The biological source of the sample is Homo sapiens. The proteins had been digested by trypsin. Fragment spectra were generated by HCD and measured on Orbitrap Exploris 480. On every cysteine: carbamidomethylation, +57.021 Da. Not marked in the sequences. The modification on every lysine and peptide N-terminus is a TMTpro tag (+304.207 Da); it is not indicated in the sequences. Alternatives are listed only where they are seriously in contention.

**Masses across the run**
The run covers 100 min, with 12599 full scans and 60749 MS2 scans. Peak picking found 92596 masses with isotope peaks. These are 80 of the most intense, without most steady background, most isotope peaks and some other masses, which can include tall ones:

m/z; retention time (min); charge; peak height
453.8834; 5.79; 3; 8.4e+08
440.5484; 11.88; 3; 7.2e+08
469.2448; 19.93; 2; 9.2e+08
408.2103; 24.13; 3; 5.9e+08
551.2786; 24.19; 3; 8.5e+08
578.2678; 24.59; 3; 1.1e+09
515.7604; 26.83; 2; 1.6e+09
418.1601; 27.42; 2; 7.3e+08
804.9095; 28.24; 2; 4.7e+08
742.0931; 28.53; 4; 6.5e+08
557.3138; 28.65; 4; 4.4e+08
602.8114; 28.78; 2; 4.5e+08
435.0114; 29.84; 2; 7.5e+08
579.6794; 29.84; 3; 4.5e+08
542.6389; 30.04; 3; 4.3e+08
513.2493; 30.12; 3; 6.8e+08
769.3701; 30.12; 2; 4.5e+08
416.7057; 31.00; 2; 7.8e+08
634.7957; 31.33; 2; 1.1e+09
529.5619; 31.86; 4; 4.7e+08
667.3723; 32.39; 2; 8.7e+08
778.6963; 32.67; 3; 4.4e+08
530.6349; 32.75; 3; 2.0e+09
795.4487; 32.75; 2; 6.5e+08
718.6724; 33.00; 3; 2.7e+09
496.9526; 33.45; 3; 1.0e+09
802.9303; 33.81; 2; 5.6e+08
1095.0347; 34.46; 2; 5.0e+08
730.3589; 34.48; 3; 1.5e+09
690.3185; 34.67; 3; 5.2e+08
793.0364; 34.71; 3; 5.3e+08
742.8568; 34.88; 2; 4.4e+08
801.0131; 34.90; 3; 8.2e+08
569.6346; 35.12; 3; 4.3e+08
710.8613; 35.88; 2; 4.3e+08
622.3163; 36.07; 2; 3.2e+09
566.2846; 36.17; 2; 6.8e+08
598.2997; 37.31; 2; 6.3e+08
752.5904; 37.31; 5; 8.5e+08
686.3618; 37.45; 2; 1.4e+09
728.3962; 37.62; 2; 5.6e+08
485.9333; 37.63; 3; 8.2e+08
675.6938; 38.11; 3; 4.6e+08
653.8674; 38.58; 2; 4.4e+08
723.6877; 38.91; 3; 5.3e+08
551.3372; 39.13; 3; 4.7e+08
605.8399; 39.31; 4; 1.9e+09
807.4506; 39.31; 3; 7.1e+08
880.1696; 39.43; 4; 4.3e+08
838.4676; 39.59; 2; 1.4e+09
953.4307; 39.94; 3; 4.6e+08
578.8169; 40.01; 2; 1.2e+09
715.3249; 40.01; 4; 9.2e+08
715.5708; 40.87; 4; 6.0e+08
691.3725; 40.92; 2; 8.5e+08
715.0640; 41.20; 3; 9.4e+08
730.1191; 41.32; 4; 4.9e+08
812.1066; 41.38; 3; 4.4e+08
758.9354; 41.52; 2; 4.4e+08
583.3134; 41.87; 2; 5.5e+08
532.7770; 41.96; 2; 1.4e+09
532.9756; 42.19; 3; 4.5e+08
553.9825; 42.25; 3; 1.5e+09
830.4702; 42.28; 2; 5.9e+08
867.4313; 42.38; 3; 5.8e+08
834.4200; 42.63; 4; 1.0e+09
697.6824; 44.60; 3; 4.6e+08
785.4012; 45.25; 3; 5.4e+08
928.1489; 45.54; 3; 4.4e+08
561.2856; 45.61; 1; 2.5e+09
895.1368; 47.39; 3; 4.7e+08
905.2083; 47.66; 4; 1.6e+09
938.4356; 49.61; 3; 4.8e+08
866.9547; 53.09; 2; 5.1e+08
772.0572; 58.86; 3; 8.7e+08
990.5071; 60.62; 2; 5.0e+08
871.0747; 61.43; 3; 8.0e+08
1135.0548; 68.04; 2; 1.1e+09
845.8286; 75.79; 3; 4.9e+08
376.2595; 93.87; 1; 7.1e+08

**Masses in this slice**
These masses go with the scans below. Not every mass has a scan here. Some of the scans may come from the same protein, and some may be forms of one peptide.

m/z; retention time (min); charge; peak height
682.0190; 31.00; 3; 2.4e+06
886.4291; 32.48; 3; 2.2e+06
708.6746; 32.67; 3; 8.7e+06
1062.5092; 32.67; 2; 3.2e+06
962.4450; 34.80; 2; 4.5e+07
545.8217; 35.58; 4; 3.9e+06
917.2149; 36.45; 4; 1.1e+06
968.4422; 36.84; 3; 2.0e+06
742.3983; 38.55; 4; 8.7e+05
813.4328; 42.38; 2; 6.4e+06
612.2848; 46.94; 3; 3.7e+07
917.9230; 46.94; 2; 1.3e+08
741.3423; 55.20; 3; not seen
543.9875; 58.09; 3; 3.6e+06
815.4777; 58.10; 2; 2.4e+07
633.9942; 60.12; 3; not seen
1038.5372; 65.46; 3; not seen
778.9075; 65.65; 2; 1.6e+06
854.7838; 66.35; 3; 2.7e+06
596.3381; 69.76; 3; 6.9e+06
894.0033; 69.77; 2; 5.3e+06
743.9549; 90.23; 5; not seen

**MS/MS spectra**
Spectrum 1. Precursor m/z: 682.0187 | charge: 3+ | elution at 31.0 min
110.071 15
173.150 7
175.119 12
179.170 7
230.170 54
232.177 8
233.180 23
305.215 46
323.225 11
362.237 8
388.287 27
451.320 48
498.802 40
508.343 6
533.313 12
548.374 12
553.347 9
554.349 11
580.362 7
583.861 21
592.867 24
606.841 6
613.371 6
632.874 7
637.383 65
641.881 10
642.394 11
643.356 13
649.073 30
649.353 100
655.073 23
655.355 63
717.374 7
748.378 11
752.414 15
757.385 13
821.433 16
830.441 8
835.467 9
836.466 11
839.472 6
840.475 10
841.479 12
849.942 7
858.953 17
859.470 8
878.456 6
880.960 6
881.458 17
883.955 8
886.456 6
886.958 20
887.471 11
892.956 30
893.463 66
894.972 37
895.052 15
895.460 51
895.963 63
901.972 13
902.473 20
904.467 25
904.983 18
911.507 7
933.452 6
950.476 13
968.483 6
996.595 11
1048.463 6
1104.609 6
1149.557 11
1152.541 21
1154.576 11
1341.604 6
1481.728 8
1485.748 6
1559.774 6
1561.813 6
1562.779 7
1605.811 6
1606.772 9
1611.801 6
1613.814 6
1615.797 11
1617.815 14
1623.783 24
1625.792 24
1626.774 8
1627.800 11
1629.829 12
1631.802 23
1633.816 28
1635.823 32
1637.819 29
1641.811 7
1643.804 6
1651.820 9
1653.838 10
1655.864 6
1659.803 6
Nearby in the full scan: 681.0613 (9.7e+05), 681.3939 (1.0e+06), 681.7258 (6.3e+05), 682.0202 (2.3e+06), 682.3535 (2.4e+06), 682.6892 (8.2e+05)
Peaks accounted for: 451.320 = y_1 +K; 580.362 = y_2 +E; 637.383 = y_3 +G; 752.414 = y_4 +D; 881.458 = y_5 +E; 1048.463 = y_6 +S(ph); 362.237 = b_1 +G; 996.595 = b_4 +KSD; 498.802 = b_4(2+); 950.476 = y_6-98; 1152.541 = y_8-98; 533.313 = b_5-98(2+); 655.355 = b_7-98(2+); 748.378 = b_9-98(2+); 649.353 = precursor-98(3+); 305.215 = whole tag
Likeliest peptide: GKSDS(ph)EDGEK (prob. 99%)
From: AP-3 complex subunit beta-1 (AP3B1, O00203)

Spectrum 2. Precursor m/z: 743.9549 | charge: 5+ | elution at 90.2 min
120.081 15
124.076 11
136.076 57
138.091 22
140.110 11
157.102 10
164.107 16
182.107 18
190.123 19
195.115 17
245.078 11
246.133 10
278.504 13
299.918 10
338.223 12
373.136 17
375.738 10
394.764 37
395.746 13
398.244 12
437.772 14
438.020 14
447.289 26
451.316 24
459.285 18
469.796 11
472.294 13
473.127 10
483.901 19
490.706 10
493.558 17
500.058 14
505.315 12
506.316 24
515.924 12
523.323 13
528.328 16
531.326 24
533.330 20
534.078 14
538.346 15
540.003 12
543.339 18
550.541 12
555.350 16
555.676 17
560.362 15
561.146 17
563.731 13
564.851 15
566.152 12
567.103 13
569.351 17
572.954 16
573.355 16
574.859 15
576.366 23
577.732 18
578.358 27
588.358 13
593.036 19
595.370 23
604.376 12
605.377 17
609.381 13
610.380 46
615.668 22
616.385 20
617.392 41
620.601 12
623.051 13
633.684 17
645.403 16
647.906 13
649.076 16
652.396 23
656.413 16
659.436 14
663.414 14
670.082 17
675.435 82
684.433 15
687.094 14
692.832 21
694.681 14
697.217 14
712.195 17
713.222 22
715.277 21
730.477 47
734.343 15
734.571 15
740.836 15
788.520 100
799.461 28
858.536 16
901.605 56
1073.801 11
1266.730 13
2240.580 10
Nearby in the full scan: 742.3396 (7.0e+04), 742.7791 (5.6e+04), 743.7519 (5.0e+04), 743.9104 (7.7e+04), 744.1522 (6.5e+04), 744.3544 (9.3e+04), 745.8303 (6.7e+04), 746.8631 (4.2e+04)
Peaks accounted for: 451.316 = y_1 +K; 538.346 = y_2 +S; 652.396 = y_3 +N; 799.461 = y_4 +F; 734.343 = y_9(2+); 447.289 = b_2 +AA; 560.362 = b_3 +L; 617.392 = b_4 +G; 730.477 = b_5 +L; 858.536 = b_6 +Q; 120.081 = immonium F
Likeliest peptide: AALGLQDSDDEDAAVDIDEQIES(ph)MFNSK isolated at M+1 (prob. 50%); else AALGLQDS(ph)DDEDAAVDIDEQIESMFNSK isolated at M+1 (prob. 40%)
The peaks do not settle the modification site.
From: Probable ATP-dependent RNA helicase DDX46 (DDX46, Q7L014)

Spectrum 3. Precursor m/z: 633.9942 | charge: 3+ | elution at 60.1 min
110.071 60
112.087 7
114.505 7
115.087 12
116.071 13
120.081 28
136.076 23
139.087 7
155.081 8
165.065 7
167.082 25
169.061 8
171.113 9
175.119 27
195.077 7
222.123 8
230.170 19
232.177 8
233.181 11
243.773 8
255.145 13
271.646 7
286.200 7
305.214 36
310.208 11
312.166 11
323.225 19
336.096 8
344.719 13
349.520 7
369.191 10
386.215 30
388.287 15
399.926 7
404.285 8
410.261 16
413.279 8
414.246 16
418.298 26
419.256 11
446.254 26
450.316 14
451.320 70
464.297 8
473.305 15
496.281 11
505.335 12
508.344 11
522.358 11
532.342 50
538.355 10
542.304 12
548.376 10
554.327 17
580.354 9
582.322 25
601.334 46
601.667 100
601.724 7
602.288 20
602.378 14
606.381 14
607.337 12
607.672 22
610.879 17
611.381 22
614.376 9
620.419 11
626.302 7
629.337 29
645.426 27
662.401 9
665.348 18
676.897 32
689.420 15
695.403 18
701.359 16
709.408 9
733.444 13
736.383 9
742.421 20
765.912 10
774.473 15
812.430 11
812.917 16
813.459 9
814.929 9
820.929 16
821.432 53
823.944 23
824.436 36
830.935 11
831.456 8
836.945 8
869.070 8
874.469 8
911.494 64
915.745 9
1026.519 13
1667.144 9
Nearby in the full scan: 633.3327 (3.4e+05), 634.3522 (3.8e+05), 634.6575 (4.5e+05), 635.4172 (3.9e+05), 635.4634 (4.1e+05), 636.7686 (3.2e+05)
Peaks accounted for: 175.119 = y_1 +R; 386.215 = y_4 +GGP; 602.288 = y_6 +SE; 701.359 = y_7 +V; 911.494 = y_9 +PL; 1026.519 = y_10 +D; 665.348 = y_12(2+) +FR; 404.285 = b_1 +V; 255.145 = y_2-17; 312.166 = y_3-17; 369.191 = y_4-17; 473.305 = b_2-98; 446.254 = b_5-98(2+); 765.912 = b_12-98(2+); 601.334 = precursor-98(3+); 112.087 = immonium R-17; 120.081 = immonium F; 305.214 = whole tag; 601.667 = precursor-98(3+) iso1
Likeliest peptide: VS(ph)FRDPLVSEGGPR (prob. 99%)
From: Prickle planar cell polarity protein 3 (PRICKLE3, O43900)

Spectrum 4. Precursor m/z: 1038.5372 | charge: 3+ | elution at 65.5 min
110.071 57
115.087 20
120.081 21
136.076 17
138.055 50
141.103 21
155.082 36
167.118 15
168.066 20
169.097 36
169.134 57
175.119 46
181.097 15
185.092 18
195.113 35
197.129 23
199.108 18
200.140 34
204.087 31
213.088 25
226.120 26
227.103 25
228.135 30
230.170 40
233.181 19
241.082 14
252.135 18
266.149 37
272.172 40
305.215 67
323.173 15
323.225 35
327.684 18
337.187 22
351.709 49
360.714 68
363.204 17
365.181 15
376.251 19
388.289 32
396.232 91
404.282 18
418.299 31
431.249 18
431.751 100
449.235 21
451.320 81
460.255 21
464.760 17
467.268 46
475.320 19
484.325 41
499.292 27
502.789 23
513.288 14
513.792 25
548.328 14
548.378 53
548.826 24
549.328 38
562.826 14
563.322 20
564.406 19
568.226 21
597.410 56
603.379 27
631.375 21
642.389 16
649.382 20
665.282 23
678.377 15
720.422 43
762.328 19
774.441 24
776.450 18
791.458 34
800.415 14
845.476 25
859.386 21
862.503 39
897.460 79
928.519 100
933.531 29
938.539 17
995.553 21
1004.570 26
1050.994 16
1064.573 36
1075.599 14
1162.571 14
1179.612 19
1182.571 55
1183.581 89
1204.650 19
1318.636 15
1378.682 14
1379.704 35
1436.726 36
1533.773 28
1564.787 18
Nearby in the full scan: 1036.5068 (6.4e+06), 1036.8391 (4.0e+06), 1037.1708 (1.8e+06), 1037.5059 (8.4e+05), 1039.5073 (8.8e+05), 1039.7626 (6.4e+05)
Peaks accounted for: 175.119 = y_1 +R; 272.172 = y_2 +P; 800.415 = y_7; 897.460 = y_8 +P; 449.235 = y_8(2+); 1182.571 = y_11 +PGM; 376.251 = b_1 +A; 475.320 = b_2 +V; 603.379 = b_3 +Q; 774.441 = b_6 +GGG; 845.476 = b_7 +A; 642.389 = b_4-18; 928.519 = b_8-98; 305.215 = whole tag; 1183.581 = y_11 iso1
Likeliest peptide: AVQGGGAT(ph)PVVGAVQGPVPGMPPMTQAPR isolated at M+2 (prob. 90%)
From: U1 small nuclear ribonucleoprotein A (SNRPA, P09012)

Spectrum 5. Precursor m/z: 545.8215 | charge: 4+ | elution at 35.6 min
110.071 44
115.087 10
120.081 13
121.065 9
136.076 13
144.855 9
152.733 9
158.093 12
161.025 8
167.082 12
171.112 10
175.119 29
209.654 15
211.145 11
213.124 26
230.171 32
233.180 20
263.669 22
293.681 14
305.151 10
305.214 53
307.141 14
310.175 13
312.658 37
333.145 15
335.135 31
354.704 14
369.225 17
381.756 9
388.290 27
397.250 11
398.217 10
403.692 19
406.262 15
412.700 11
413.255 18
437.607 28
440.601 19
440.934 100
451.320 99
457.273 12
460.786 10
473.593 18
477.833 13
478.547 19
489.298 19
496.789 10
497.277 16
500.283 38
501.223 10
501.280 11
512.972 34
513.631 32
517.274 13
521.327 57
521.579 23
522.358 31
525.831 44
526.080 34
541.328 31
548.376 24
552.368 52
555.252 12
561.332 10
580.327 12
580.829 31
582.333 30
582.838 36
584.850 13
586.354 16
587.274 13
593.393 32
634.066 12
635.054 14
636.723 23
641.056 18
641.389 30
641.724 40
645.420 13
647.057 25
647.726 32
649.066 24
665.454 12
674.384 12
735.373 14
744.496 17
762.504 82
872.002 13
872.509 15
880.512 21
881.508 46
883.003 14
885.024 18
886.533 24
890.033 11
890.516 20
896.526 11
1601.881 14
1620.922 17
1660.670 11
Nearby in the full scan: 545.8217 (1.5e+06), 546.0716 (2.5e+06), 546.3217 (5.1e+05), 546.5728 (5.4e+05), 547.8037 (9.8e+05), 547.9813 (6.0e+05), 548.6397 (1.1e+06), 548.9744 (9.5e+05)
Peaks accounted for: 451.320 = y_1 +K; 552.368 = y_2 +T; 665.454 = y_3 +L; 762.504 = y_4 +P; 381.756 = y_4(2+); 406.262 = b_1 +T; 541.328 = b_4(2+) +KQD; 413.255 = b_5(3+) +R; 473.593 = b_6(3+) +T(ph); 744.496 = y_4-18; 521.327 = precursor-98(4+); 305.214 = whole tag; 521.579 = precursor-98(4+) iso1
Likeliest peptide: TKQDRT(ph)PLTK (prob. 99%)
From: AP-3 complex subunit beta-1 (AP3B1, O00203)

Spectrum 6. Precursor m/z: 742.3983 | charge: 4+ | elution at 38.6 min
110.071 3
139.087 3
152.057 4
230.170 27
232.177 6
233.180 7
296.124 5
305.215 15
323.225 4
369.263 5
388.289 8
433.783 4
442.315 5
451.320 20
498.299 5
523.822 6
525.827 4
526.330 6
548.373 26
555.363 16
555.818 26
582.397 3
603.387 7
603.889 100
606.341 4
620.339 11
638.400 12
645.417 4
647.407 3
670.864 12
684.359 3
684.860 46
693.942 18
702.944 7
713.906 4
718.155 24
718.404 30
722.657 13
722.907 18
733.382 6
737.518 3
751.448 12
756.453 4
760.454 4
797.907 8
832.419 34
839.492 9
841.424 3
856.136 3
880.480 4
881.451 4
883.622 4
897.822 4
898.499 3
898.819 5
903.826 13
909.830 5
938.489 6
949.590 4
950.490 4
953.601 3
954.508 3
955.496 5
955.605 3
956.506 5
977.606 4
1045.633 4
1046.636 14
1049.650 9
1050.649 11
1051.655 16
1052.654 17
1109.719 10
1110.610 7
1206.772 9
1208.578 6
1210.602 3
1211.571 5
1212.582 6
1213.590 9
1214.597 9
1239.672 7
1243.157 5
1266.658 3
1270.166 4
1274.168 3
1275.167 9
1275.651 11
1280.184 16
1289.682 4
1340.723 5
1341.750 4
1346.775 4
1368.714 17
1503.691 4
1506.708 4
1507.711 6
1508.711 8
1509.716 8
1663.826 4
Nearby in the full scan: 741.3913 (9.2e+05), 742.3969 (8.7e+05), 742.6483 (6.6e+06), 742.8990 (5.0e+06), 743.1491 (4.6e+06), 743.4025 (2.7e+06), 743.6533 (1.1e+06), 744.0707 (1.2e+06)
Peaks accounted for: 451.320 = y_1 +K; 883.622 = y_2 +K; 442.315 = y_2(2+); 1109.719 = y_4 +PE; 555.363 = b_2 +HI; 110.071 = immonium H; 305.215 = whole tag
Likeliest peptide: HIFPASRWEAY(ph)DPEKK (prob. 20%); else HIFPAS(ph)RWEAYDPEKK (prob. 15%); else anything else (prob. 65%)
The peaks do not settle the modification site.
From: Protein FAM50B (FAM50B, Q9Y247), if the peptide is right

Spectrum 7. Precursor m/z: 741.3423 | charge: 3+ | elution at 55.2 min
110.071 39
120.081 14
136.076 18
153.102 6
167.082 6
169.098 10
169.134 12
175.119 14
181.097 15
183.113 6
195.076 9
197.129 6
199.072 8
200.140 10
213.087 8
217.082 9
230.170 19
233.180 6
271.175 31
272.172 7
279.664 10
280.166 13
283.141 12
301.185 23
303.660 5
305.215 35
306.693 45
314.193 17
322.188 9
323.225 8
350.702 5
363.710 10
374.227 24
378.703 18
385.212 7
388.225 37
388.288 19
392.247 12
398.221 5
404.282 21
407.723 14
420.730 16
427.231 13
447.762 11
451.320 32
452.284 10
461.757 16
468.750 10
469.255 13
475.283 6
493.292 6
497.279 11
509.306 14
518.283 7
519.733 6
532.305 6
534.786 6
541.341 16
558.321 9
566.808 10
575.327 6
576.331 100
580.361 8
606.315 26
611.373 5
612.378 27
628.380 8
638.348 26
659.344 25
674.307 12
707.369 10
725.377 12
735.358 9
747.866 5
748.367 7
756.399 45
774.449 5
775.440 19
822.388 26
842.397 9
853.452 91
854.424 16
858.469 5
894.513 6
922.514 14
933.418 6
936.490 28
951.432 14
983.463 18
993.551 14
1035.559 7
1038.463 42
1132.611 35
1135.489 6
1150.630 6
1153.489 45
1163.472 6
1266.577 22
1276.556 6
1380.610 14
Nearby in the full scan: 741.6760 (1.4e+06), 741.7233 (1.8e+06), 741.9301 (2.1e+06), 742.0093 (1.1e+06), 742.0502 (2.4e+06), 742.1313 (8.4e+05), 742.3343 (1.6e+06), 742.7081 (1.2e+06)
Peaks accounted for: 175.119 = y_1 +R; 322.188 = y_2 +F; 469.255 = y_3 +F; 606.315 = y_4 +H; 303.660 = y_4(2+); 735.358 = y_5 +E; 822.388 = y_6 +S; 951.432 = y_7 +E; 1038.463 = y_8 +S; 519.733 = y_8(2+); 1153.489 = y_9 +D; 1266.577 = y_10 +L; 1380.610 = y_11 +N; 392.247 = b_1 +S; 493.292 = b_2 +T; 674.307 = b_3 +T(ph); 842.397 = b_5 +PA; 933.418 = y_7-18; 1135.489 = y_9-18; 475.283 = b_2-18; 576.331 = b_3-98; 858.469 = b_6-98; 283.141 = PAN internal; 110.071 = immonium H; 120.081 = immonium F; 305.215 = whole tag
Likeliest peptide: STT(ph)PANLDSESEHFFR (prob. 95%)
From: Serine-protein kinase ATM (ATM, Q13315)

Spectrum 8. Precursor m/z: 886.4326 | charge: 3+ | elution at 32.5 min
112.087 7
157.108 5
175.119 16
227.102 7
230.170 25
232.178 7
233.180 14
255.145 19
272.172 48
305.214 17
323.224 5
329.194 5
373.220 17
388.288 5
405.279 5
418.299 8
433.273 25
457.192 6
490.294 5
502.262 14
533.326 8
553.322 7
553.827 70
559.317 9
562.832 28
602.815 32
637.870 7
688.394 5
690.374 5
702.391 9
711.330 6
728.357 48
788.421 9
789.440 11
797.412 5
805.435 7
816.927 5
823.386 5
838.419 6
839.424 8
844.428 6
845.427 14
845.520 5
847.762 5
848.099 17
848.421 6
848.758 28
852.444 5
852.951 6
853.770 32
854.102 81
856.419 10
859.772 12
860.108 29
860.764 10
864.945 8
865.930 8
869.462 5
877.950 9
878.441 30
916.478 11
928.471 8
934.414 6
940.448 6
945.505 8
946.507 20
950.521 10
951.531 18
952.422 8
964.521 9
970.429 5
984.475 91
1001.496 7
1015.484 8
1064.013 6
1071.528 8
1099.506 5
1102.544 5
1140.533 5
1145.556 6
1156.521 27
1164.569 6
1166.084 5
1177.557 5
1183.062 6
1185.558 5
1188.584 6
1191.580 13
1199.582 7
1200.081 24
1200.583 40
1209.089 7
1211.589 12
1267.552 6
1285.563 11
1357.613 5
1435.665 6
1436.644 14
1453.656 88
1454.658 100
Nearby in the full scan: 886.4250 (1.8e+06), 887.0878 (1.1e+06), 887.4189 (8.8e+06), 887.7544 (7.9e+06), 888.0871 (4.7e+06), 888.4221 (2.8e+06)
Peaks accounted for: 175.119 = y_1 +R; 272.172 = y_2 +P; 373.220 = y_3 +T; 502.262 = y_4 +E; 728.357 = y_6 +PE; 856.419 = y_7 +Q; 984.475 = y_9 +GA; 1099.506 = y_10 +D; 1156.521 = y_11 +G; 1285.563 = y_12 +E; 1453.656 = y_14 +PA; 433.273 = b_1 +Q; 490.294 = b_2 +G; 602.815 = b_5(2+) +S(ph)KD; 157.108 = y_1-18; 255.145 = y_2-17; 711.330 = y_6-17; 1267.552 = y_12-18; 1064.013 = y_18-98(2+); 559.317 = b_3-98; 553.827 = b_5-98(2+); 637.870 = b_7-98(2+); 702.391 = b_8-98(2+); 788.421 = b_10-98(2+); 816.927 = b_11-98(2+); 852.444 = b_12-98(2+); 916.478 = b_13-98(2+); 405.279 = a_1; 853.770 = precursor-98(3+); 227.102 = PE internal; 457.192 = PEET internal; 112.087 = immonium R-17; 305.214 = whole tag; 852.951 = b_12-98(2+) iso1; 854.102 = precursor-98(3+) iso1; 1454.658 = y_14 iso1
Likeliest peptide: QGS(ph)KDPAEGDGAQPEETPR (prob. 99%)
From: Neutral alpha-glucosidase AB (GANAB, Q14697)

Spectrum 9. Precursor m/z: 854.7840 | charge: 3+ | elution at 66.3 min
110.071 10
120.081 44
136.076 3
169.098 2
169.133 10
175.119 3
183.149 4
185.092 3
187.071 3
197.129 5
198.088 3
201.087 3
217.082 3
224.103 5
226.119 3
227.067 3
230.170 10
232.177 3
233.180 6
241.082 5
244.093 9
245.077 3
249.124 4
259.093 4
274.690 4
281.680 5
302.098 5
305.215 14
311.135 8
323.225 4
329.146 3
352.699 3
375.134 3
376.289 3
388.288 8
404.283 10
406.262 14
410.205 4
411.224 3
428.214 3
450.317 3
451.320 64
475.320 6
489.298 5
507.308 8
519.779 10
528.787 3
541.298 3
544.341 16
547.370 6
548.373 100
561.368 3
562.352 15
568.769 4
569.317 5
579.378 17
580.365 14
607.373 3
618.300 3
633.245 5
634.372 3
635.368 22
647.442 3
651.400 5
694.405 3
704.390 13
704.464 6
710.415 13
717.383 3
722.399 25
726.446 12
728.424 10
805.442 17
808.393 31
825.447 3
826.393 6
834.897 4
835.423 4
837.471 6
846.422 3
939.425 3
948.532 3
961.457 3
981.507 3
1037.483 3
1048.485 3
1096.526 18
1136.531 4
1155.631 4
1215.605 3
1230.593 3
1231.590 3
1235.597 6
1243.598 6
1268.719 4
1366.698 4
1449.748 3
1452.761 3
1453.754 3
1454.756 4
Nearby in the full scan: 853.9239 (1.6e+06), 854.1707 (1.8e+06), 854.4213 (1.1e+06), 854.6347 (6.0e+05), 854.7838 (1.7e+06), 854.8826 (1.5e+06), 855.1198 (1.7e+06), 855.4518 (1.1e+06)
Peaks accounted for: 451.320 = y_1 +K; 548.373 = y_2 +P; 274.690 = y_2(2+); 647.442 = y_3 +V; 704.464 = y_4 +G; 948.532 = y_6 +DE; 404.283 = b_1 +V; 475.320 = b_2 +A; 562.352 = b_3 +S; 1366.698 = b_11; 544.341 = b_3-18; 728.424 = b_5-98; 808.393 = b_5-18; 1136.531 = b_9-18; 1155.631 = b_10-98; 1235.597 = b_10-18; 1268.719 = b_11-98; 376.289 = a_1; 169.133 = VP-28 internal; 185.092 = SP internal; 187.071 = EG internal; 197.129 = VP internal; 217.082 = TD internal; 227.067 = DE-18 internal; 245.077 = DE internal; 249.124 = FT internal; 302.098 = DEG internal; 329.146 = PSGS internal; 428.214 = PSGSV internal; 541.298 = PSGSVL internal; 120.081 = immonium F; 305.215 = whole tag
Likeliest peptide: VASPS(ph)PSGSVLFTDEGVPK (prob. 75%); else VAS(ph)PSPSGSVLFTDEGVPK (prob. 20%)
The peaks do not settle the modification site.
From: Isoform 2 of NADH dehydrogenase [ubiquinone] flavoprotein 3, mitochondrial (NDUFV3, P56181-2)

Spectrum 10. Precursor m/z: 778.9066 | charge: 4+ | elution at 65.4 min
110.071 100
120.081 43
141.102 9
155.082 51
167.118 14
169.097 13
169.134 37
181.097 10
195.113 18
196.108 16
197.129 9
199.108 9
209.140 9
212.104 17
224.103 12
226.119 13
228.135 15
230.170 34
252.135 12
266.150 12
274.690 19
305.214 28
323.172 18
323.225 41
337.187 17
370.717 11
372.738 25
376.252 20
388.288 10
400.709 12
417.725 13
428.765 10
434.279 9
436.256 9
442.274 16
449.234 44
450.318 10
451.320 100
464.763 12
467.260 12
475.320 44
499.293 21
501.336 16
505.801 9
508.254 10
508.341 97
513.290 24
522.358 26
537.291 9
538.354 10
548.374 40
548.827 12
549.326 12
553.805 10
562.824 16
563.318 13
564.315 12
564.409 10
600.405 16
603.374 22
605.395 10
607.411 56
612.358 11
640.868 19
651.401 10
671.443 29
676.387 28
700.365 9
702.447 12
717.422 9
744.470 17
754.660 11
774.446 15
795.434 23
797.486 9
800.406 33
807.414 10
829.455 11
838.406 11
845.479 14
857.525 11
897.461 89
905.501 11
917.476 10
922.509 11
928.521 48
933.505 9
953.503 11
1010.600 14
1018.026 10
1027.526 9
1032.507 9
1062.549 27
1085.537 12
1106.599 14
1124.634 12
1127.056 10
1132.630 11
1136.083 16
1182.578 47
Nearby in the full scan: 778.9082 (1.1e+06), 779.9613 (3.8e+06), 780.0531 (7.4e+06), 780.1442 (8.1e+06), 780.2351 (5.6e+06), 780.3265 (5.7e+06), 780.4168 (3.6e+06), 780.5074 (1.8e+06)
Peaks accounted for: 800.406 = y_7; 400.709 = y_7(2+); 897.461 = y_8 +P; 449.234 = y_8(2+); 1182.578 = y_11 +PGM; 376.252 = b_1 +A; 475.320 = b_2 +V; 603.374 = b_3 +Q; 717.422 = b_5 +GG; 774.446 = b_6 +G; 845.479 = b_7 +A; 928.521 = b_8-98; 1124.634 = b_10-98; 228.135 = VGA internal; 305.214 = whole tag
Likeliest peptide: AVQGGGAT(ph)PVVGAVQGPVPGMPPMTQAPR isolated at M+1 (prob. 90%)
From: U1 small nuclear ribonucleoprotein A (SNRPA, P09012)

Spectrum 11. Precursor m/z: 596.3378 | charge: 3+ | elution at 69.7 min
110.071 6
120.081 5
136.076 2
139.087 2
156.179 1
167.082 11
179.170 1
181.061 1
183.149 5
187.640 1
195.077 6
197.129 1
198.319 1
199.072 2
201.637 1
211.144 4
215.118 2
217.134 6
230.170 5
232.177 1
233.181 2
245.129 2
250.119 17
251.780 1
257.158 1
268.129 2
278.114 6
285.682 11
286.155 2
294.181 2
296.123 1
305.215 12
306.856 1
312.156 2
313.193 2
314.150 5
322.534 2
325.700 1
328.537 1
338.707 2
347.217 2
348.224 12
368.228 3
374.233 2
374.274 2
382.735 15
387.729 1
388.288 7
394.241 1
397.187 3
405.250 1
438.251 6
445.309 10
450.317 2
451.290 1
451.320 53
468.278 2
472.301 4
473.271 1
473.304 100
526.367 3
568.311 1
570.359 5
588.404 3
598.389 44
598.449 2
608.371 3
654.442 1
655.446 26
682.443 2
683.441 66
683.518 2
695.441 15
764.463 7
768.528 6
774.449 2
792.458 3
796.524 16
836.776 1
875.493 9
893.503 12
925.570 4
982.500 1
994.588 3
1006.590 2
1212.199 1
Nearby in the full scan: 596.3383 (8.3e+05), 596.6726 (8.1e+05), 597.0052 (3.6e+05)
Peaks accounted for: 451.320 = y_1 +K; 598.389 = y_2 +F; 695.441 = y_3 +P; 348.224 = y_3(2+); 473.304 = b_2 +PA; 570.359 = b_3 +P; 683.441 = b_4 +L; 796.524 = b_5 +L; 925.570 = b_6 +E; 764.463 = y_4-98; 382.735 = y_4-98(2+); 893.503 = y_5-98; 1006.590 = y_6-98; 994.588 = b_7-98; 374.274 = a_1; 445.309 = a_2; 655.446 = a_4; 768.528 = a_5; 183.149 = PL-28 internal; 211.144 = PL internal; 217.134 = PF-28 internal; 245.129 = PF internal; 120.081 = immonium F; 305.215 = whole tag
Likeliest peptide: PAPLLES(ph)PFK (prob. 99%)
From: AP-3 complex subunit beta-1 (AP3B1, O00203)

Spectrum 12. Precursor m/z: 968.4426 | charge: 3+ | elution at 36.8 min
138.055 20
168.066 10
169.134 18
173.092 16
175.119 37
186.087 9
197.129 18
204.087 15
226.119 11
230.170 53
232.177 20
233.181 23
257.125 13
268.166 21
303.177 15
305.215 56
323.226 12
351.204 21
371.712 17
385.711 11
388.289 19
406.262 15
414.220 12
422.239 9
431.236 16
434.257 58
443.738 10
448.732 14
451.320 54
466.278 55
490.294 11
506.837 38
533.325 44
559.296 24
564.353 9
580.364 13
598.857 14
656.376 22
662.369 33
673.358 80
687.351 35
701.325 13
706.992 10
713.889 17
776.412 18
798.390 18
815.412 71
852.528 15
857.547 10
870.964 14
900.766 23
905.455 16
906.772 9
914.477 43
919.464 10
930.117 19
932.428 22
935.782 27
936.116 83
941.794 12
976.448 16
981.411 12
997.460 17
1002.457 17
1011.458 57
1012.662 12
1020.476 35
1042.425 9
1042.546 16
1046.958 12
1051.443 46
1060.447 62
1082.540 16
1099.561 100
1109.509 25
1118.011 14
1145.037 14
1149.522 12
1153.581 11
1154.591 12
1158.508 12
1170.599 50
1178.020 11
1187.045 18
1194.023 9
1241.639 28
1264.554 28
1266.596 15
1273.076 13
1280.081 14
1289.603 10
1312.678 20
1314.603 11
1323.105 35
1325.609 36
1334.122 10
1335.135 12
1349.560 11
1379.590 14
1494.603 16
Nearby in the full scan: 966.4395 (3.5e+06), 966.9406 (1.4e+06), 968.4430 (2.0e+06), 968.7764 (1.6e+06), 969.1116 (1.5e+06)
Peaks accounted for: 451.320 = y_1 +K; 580.364 = y_2 +E; 1012.662 = y_3 +K; 506.837 = y_3(2+); 564.353 = y_4(2+) +D; 434.257 = b_1 +E; 533.325 = b_2 +V; 662.369 = b_3 +E; 776.412 = b_4 +N; 905.455 = b_5 +E; 1020.476 = b_6 +D; 1149.522 = b_7 +E; 1264.554 = b_8 +D; 1379.590 = b_9 +D; 1494.603 = b_10 +D; 598.857 = y_5-98(2+); 656.376 = y_6-98(2+); 713.889 = y_7-98(2+); 1178.020 = b_15-98(2+); 406.262 = a_1; 935.782 = precursor-98(3+); 305.215 = whole tag; 936.116 = precursor-98(3+) iso1
Likeliest peptide: EVENEDEDDDDS(ph)DKEK (prob. 99%)
From: BRCA2 and CDKN1A-interacting protein (BCCIP, Q9P287)

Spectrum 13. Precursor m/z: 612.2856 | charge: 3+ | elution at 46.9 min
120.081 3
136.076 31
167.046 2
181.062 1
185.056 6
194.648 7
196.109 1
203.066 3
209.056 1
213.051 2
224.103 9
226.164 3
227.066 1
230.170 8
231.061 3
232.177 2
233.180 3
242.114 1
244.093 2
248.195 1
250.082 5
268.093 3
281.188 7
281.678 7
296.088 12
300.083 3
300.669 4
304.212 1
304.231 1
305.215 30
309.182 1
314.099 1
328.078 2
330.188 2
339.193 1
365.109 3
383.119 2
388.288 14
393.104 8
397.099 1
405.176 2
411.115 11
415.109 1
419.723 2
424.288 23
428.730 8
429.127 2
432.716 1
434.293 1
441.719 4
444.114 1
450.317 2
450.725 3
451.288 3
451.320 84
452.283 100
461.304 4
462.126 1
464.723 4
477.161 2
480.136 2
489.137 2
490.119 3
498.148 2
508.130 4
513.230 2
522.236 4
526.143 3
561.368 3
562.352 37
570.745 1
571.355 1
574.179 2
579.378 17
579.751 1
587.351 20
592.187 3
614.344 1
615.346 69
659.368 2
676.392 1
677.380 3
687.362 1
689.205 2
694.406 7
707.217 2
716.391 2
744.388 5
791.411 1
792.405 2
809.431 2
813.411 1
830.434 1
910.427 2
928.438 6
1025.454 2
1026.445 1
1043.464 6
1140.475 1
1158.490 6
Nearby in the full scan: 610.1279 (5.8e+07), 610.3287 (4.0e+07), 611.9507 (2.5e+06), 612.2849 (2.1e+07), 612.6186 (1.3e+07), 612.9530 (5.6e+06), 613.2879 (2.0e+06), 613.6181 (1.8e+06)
Peaks accounted for: 451.320 = y_1 +K; 226.164 = y_1(2+); 579.378 = y_2 +Q; 694.406 = y_3 +D; 809.431 = y_4 +D; 452.283 = b_1 +F; 615.346 = b_2 +Y; 744.388 = b_3 +E; 434.293 = y_1-17; 561.368 = y_2-18; 562.352 = y_2-17; 281.678 = y_2-17(2+); 676.392 = y_3-18; 677.380 = y_3-17; 339.193 = y_3-17(2+); 792.405 = y_4-17; 813.411 = b_4-98; 928.438 = b_5-98; 1043.464 = b_6-98; 1158.490 = b_7-98; 424.288 = a_1; 587.351 = a_2; 716.391 = a_3; 203.066 = DD-28 internal; 231.061 = DD internal; 244.093 = DQ internal; 120.081 = immonium F; 136.076 = immonium Y; 305.215 = whole tag
Likeliest peptide: FYES(ph)DDDQK (prob. 99%)
From: AP-3 complex subunit beta-1 (AP3B1, O00203)

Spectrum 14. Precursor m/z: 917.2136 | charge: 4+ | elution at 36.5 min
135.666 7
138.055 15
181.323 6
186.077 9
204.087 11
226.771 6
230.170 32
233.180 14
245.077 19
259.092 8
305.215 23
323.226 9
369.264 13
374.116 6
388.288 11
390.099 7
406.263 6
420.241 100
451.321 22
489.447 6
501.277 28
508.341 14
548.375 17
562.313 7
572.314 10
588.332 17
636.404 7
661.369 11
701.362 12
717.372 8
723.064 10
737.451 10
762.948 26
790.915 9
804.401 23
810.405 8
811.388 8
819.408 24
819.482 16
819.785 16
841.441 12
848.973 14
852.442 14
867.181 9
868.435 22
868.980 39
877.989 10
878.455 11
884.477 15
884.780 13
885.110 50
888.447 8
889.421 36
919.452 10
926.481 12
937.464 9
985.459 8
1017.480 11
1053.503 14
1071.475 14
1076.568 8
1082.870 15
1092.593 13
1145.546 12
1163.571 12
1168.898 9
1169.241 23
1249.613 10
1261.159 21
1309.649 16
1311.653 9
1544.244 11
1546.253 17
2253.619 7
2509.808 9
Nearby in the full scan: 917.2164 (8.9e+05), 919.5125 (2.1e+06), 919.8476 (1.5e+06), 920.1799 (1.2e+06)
Peaks accounted for: 451.321 = y_1 +K; 508.341 = y_2 +G; 636.404 = y_3 +Q; 737.451 = y_4 +T; 1092.593 = y_7 +PEE; 762.948 = y_8(2+) +K; 848.973 = y_10(2+) +GD; 1261.159 = y_17(2+); 926.481 = y_20(3+) +GAQ; 1082.870 = y_25(3+); 420.241 = b_1 +D; 588.332 = b_3 +PA; 717.372 = b_4 +E; 889.421 = b_6 +GD; 1017.480 = b_8 +GA; 1145.546 = b_9 +Q; 985.459 = b_16(2+); 1071.475 = b_18(2+) +GD; 1053.503 = b_24(3+); 305.215 = whole tag
Likeliest peptide: DPAEGDGAQPEETPRDGDKPEETQGK (prob. 99%)
From: Neutral alpha-glucosidase AB (GANAB, Q14697)

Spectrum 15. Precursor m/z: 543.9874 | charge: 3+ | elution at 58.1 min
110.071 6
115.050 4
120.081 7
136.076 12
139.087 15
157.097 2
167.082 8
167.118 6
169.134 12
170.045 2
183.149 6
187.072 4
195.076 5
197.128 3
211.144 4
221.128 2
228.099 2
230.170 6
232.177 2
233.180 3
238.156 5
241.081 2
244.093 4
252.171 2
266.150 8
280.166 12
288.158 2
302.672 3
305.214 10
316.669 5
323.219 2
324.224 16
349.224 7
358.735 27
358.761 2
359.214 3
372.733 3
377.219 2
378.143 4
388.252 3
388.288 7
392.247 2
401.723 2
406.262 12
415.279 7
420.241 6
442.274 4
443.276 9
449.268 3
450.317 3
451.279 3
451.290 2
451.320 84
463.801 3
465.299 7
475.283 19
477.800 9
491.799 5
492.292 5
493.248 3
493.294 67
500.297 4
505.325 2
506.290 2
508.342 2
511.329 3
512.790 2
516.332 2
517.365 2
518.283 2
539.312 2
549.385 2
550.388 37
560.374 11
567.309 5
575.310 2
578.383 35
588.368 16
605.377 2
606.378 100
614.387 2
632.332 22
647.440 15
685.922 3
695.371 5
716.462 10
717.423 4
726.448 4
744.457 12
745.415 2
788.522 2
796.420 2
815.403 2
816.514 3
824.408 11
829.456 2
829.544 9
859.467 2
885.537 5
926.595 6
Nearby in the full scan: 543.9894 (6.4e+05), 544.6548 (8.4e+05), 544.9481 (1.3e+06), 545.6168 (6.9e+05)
Peaks accounted for: 451.320 = y_1 +K; 550.388 = y_2 +V; 647.440 = y_3 +P; 324.224 = y_3(2+); 512.790 = y_6(2+) +PLS(ph); 406.262 = b_1 +T; 493.294 = b_2 +S; 606.378 = b_3 +L; 816.514 = b_5 +PL; 716.462 = y_4-98; 358.735 = y_4-98(2+); 829.544 = y_5-98; 415.279 = y_5-98(2+); 926.595 = y_6-98; 463.801 = y_6-98(2+); 475.283 = b_2-18; 588.368 = b_3-18; 885.537 = b_6-98; 465.299 = a_2; 578.383 = a_3; 788.522 = a_5; 511.329 = precursor-98(3+); 169.134 = PV-28 internal; 183.149 = LP-28 internal; 197.128 = PV internal; 211.144 = LP internal; 378.143 = PLS(ph) internal; 305.214 = whole tag
Likeliest peptide: TSLPLS(ph)PVK (prob. 99%)
From: Ankyrin repeat and LEM domain-containing protein 2 (ANKLE2, Q86XL3)

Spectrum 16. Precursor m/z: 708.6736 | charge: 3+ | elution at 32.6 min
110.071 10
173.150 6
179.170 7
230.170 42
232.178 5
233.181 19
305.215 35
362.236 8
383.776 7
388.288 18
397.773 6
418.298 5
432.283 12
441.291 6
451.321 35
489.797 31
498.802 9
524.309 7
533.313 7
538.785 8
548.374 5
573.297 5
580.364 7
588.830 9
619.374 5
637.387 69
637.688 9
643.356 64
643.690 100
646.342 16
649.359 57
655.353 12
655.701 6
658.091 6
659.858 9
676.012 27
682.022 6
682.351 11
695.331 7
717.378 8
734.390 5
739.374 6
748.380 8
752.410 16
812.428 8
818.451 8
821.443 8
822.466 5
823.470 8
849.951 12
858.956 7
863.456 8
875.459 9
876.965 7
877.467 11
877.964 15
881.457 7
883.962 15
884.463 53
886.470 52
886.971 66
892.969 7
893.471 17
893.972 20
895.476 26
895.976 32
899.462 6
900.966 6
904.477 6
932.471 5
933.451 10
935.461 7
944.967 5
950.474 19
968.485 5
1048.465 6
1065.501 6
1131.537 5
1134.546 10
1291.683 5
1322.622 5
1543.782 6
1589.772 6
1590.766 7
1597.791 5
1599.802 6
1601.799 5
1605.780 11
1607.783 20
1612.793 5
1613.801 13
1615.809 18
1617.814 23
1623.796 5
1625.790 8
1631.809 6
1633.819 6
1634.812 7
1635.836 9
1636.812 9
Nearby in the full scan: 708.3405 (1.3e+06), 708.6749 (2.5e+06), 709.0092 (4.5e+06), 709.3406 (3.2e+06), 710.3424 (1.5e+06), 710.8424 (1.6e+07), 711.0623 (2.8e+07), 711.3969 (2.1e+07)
Against scan 1, the neutral mass is about 79.96 Da heavier. Recurring here: scan 1's b_1, y_1, y_2, y_3, y_4, y_5 and y_6. Moved by the same mass, divided by the ion's charge: scan 1's b_4(2+) to 538.785.
Peaks accounted for: 451.321 = y_1 +K; 580.364 = y_2 +E; 637.387 = y_3 +G; 752.410 = y_4 +D; 881.457 = y_5 +E; 1048.465 = y_6 +S(ph); 362.236 = b_1 +G; 397.773 = b_2(2+) +K; 538.785 = b_4(2+) +S(ph)D; 619.374 = y_3-18; 734.390 = y_4-18; 863.456 = y_5-18; 950.474 = y_6-98; 1065.501 = y_7-98; 432.283 = b_3-98(2+); 489.797 = b_4-98(2+); 573.297 = b_5-98(2+); 695.331 = b_7-98(2+); 676.012 = precursor-98(3+); 305.215 = whole tag
Likeliest peptide: GKS(ph)DS(ph)EDGEK (prob. 99%)
From: AP-3 complex subunit beta-1 (AP3B1, O00203)

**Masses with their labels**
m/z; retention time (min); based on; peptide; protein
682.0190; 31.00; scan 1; GKSDS(ph)EDGEK; AP3B1
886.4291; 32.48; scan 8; QGS(ph)KDPAEGDGAQPEETPR; GANAB
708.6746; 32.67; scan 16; GKS(ph)DS(ph)EDGEK; AP3B1
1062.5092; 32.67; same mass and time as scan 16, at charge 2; GKS(ph)DS(ph)EDGEK; AP3B1
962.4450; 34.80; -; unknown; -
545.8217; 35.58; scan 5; TKQDRT(ph)PLTK; AP3B1
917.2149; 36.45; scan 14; DPAEGDGAQPEETPRDGDKPEETQGK; GANAB
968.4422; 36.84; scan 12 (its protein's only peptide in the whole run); EVENEDEDDDDS(ph)DKEK; BCCIP (rests on one peptide)
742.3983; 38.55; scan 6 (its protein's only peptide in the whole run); HIFPASRWEAY(ph)DPEKK (only a guess); FAM50B, if the peptide is right (rests on one peptide)
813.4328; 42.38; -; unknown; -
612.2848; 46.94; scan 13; FYES(ph)DDDQK; AP3B1
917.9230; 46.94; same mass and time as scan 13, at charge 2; FYES(ph)DDDQK; AP3B1
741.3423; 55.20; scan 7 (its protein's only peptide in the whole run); STT(ph)PANLDSESEHFFR; ATM (rests on one peptide)
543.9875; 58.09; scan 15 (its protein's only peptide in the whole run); TSLPLS(ph)PVK; ANKLE2 (rests on one peptide)
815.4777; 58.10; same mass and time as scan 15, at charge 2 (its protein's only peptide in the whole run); TSLPLS(ph)PVK; ANKLE2 (rests on one peptide)
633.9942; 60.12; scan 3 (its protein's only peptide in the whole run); VS(ph)FRDPLVSEGGPR; PRICKLE3 (rests on one peptide)
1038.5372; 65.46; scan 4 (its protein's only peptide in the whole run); AVQGGGAT(ph)PVVGAVQGPVPGMPPMTQAPR isolated at M+2; SNRPA (rests on one peptide)
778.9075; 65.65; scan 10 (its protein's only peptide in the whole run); AVQGGGAT(ph)PVVGAVQGPVPGMPPMTQAPR isolated at M+1; SNRPA (rests on one peptide)
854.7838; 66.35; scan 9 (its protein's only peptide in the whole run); VASPS(ph)PSGSVLFTDEGVPK (site uncertain); NDUFV3 (rests on one peptide)
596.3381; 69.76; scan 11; PAPLLES(ph)PFK; AP3B1
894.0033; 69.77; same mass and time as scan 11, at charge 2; PAPLLES(ph)PFK; AP3B1
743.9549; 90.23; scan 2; AALGLQDSDDEDAAVDIDEQIES(ph)MFNSK isolated at M+1 (site uncertain); DDX46

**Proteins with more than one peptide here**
- Scans 1, 5, 11, 13 and 16: 4 peptides of AP-3 complex subunit beta-1 (AP3B1, O00203). These scans cover residues 273-281, 603-612, 748-757 and 805-814 of its 1094 residues.
- Scans 8 and 14: 2 peptides of Neutral alpha-glucosidase AB (GANAB, Q14697). These scans cover residues 188-217 of its 944 residues.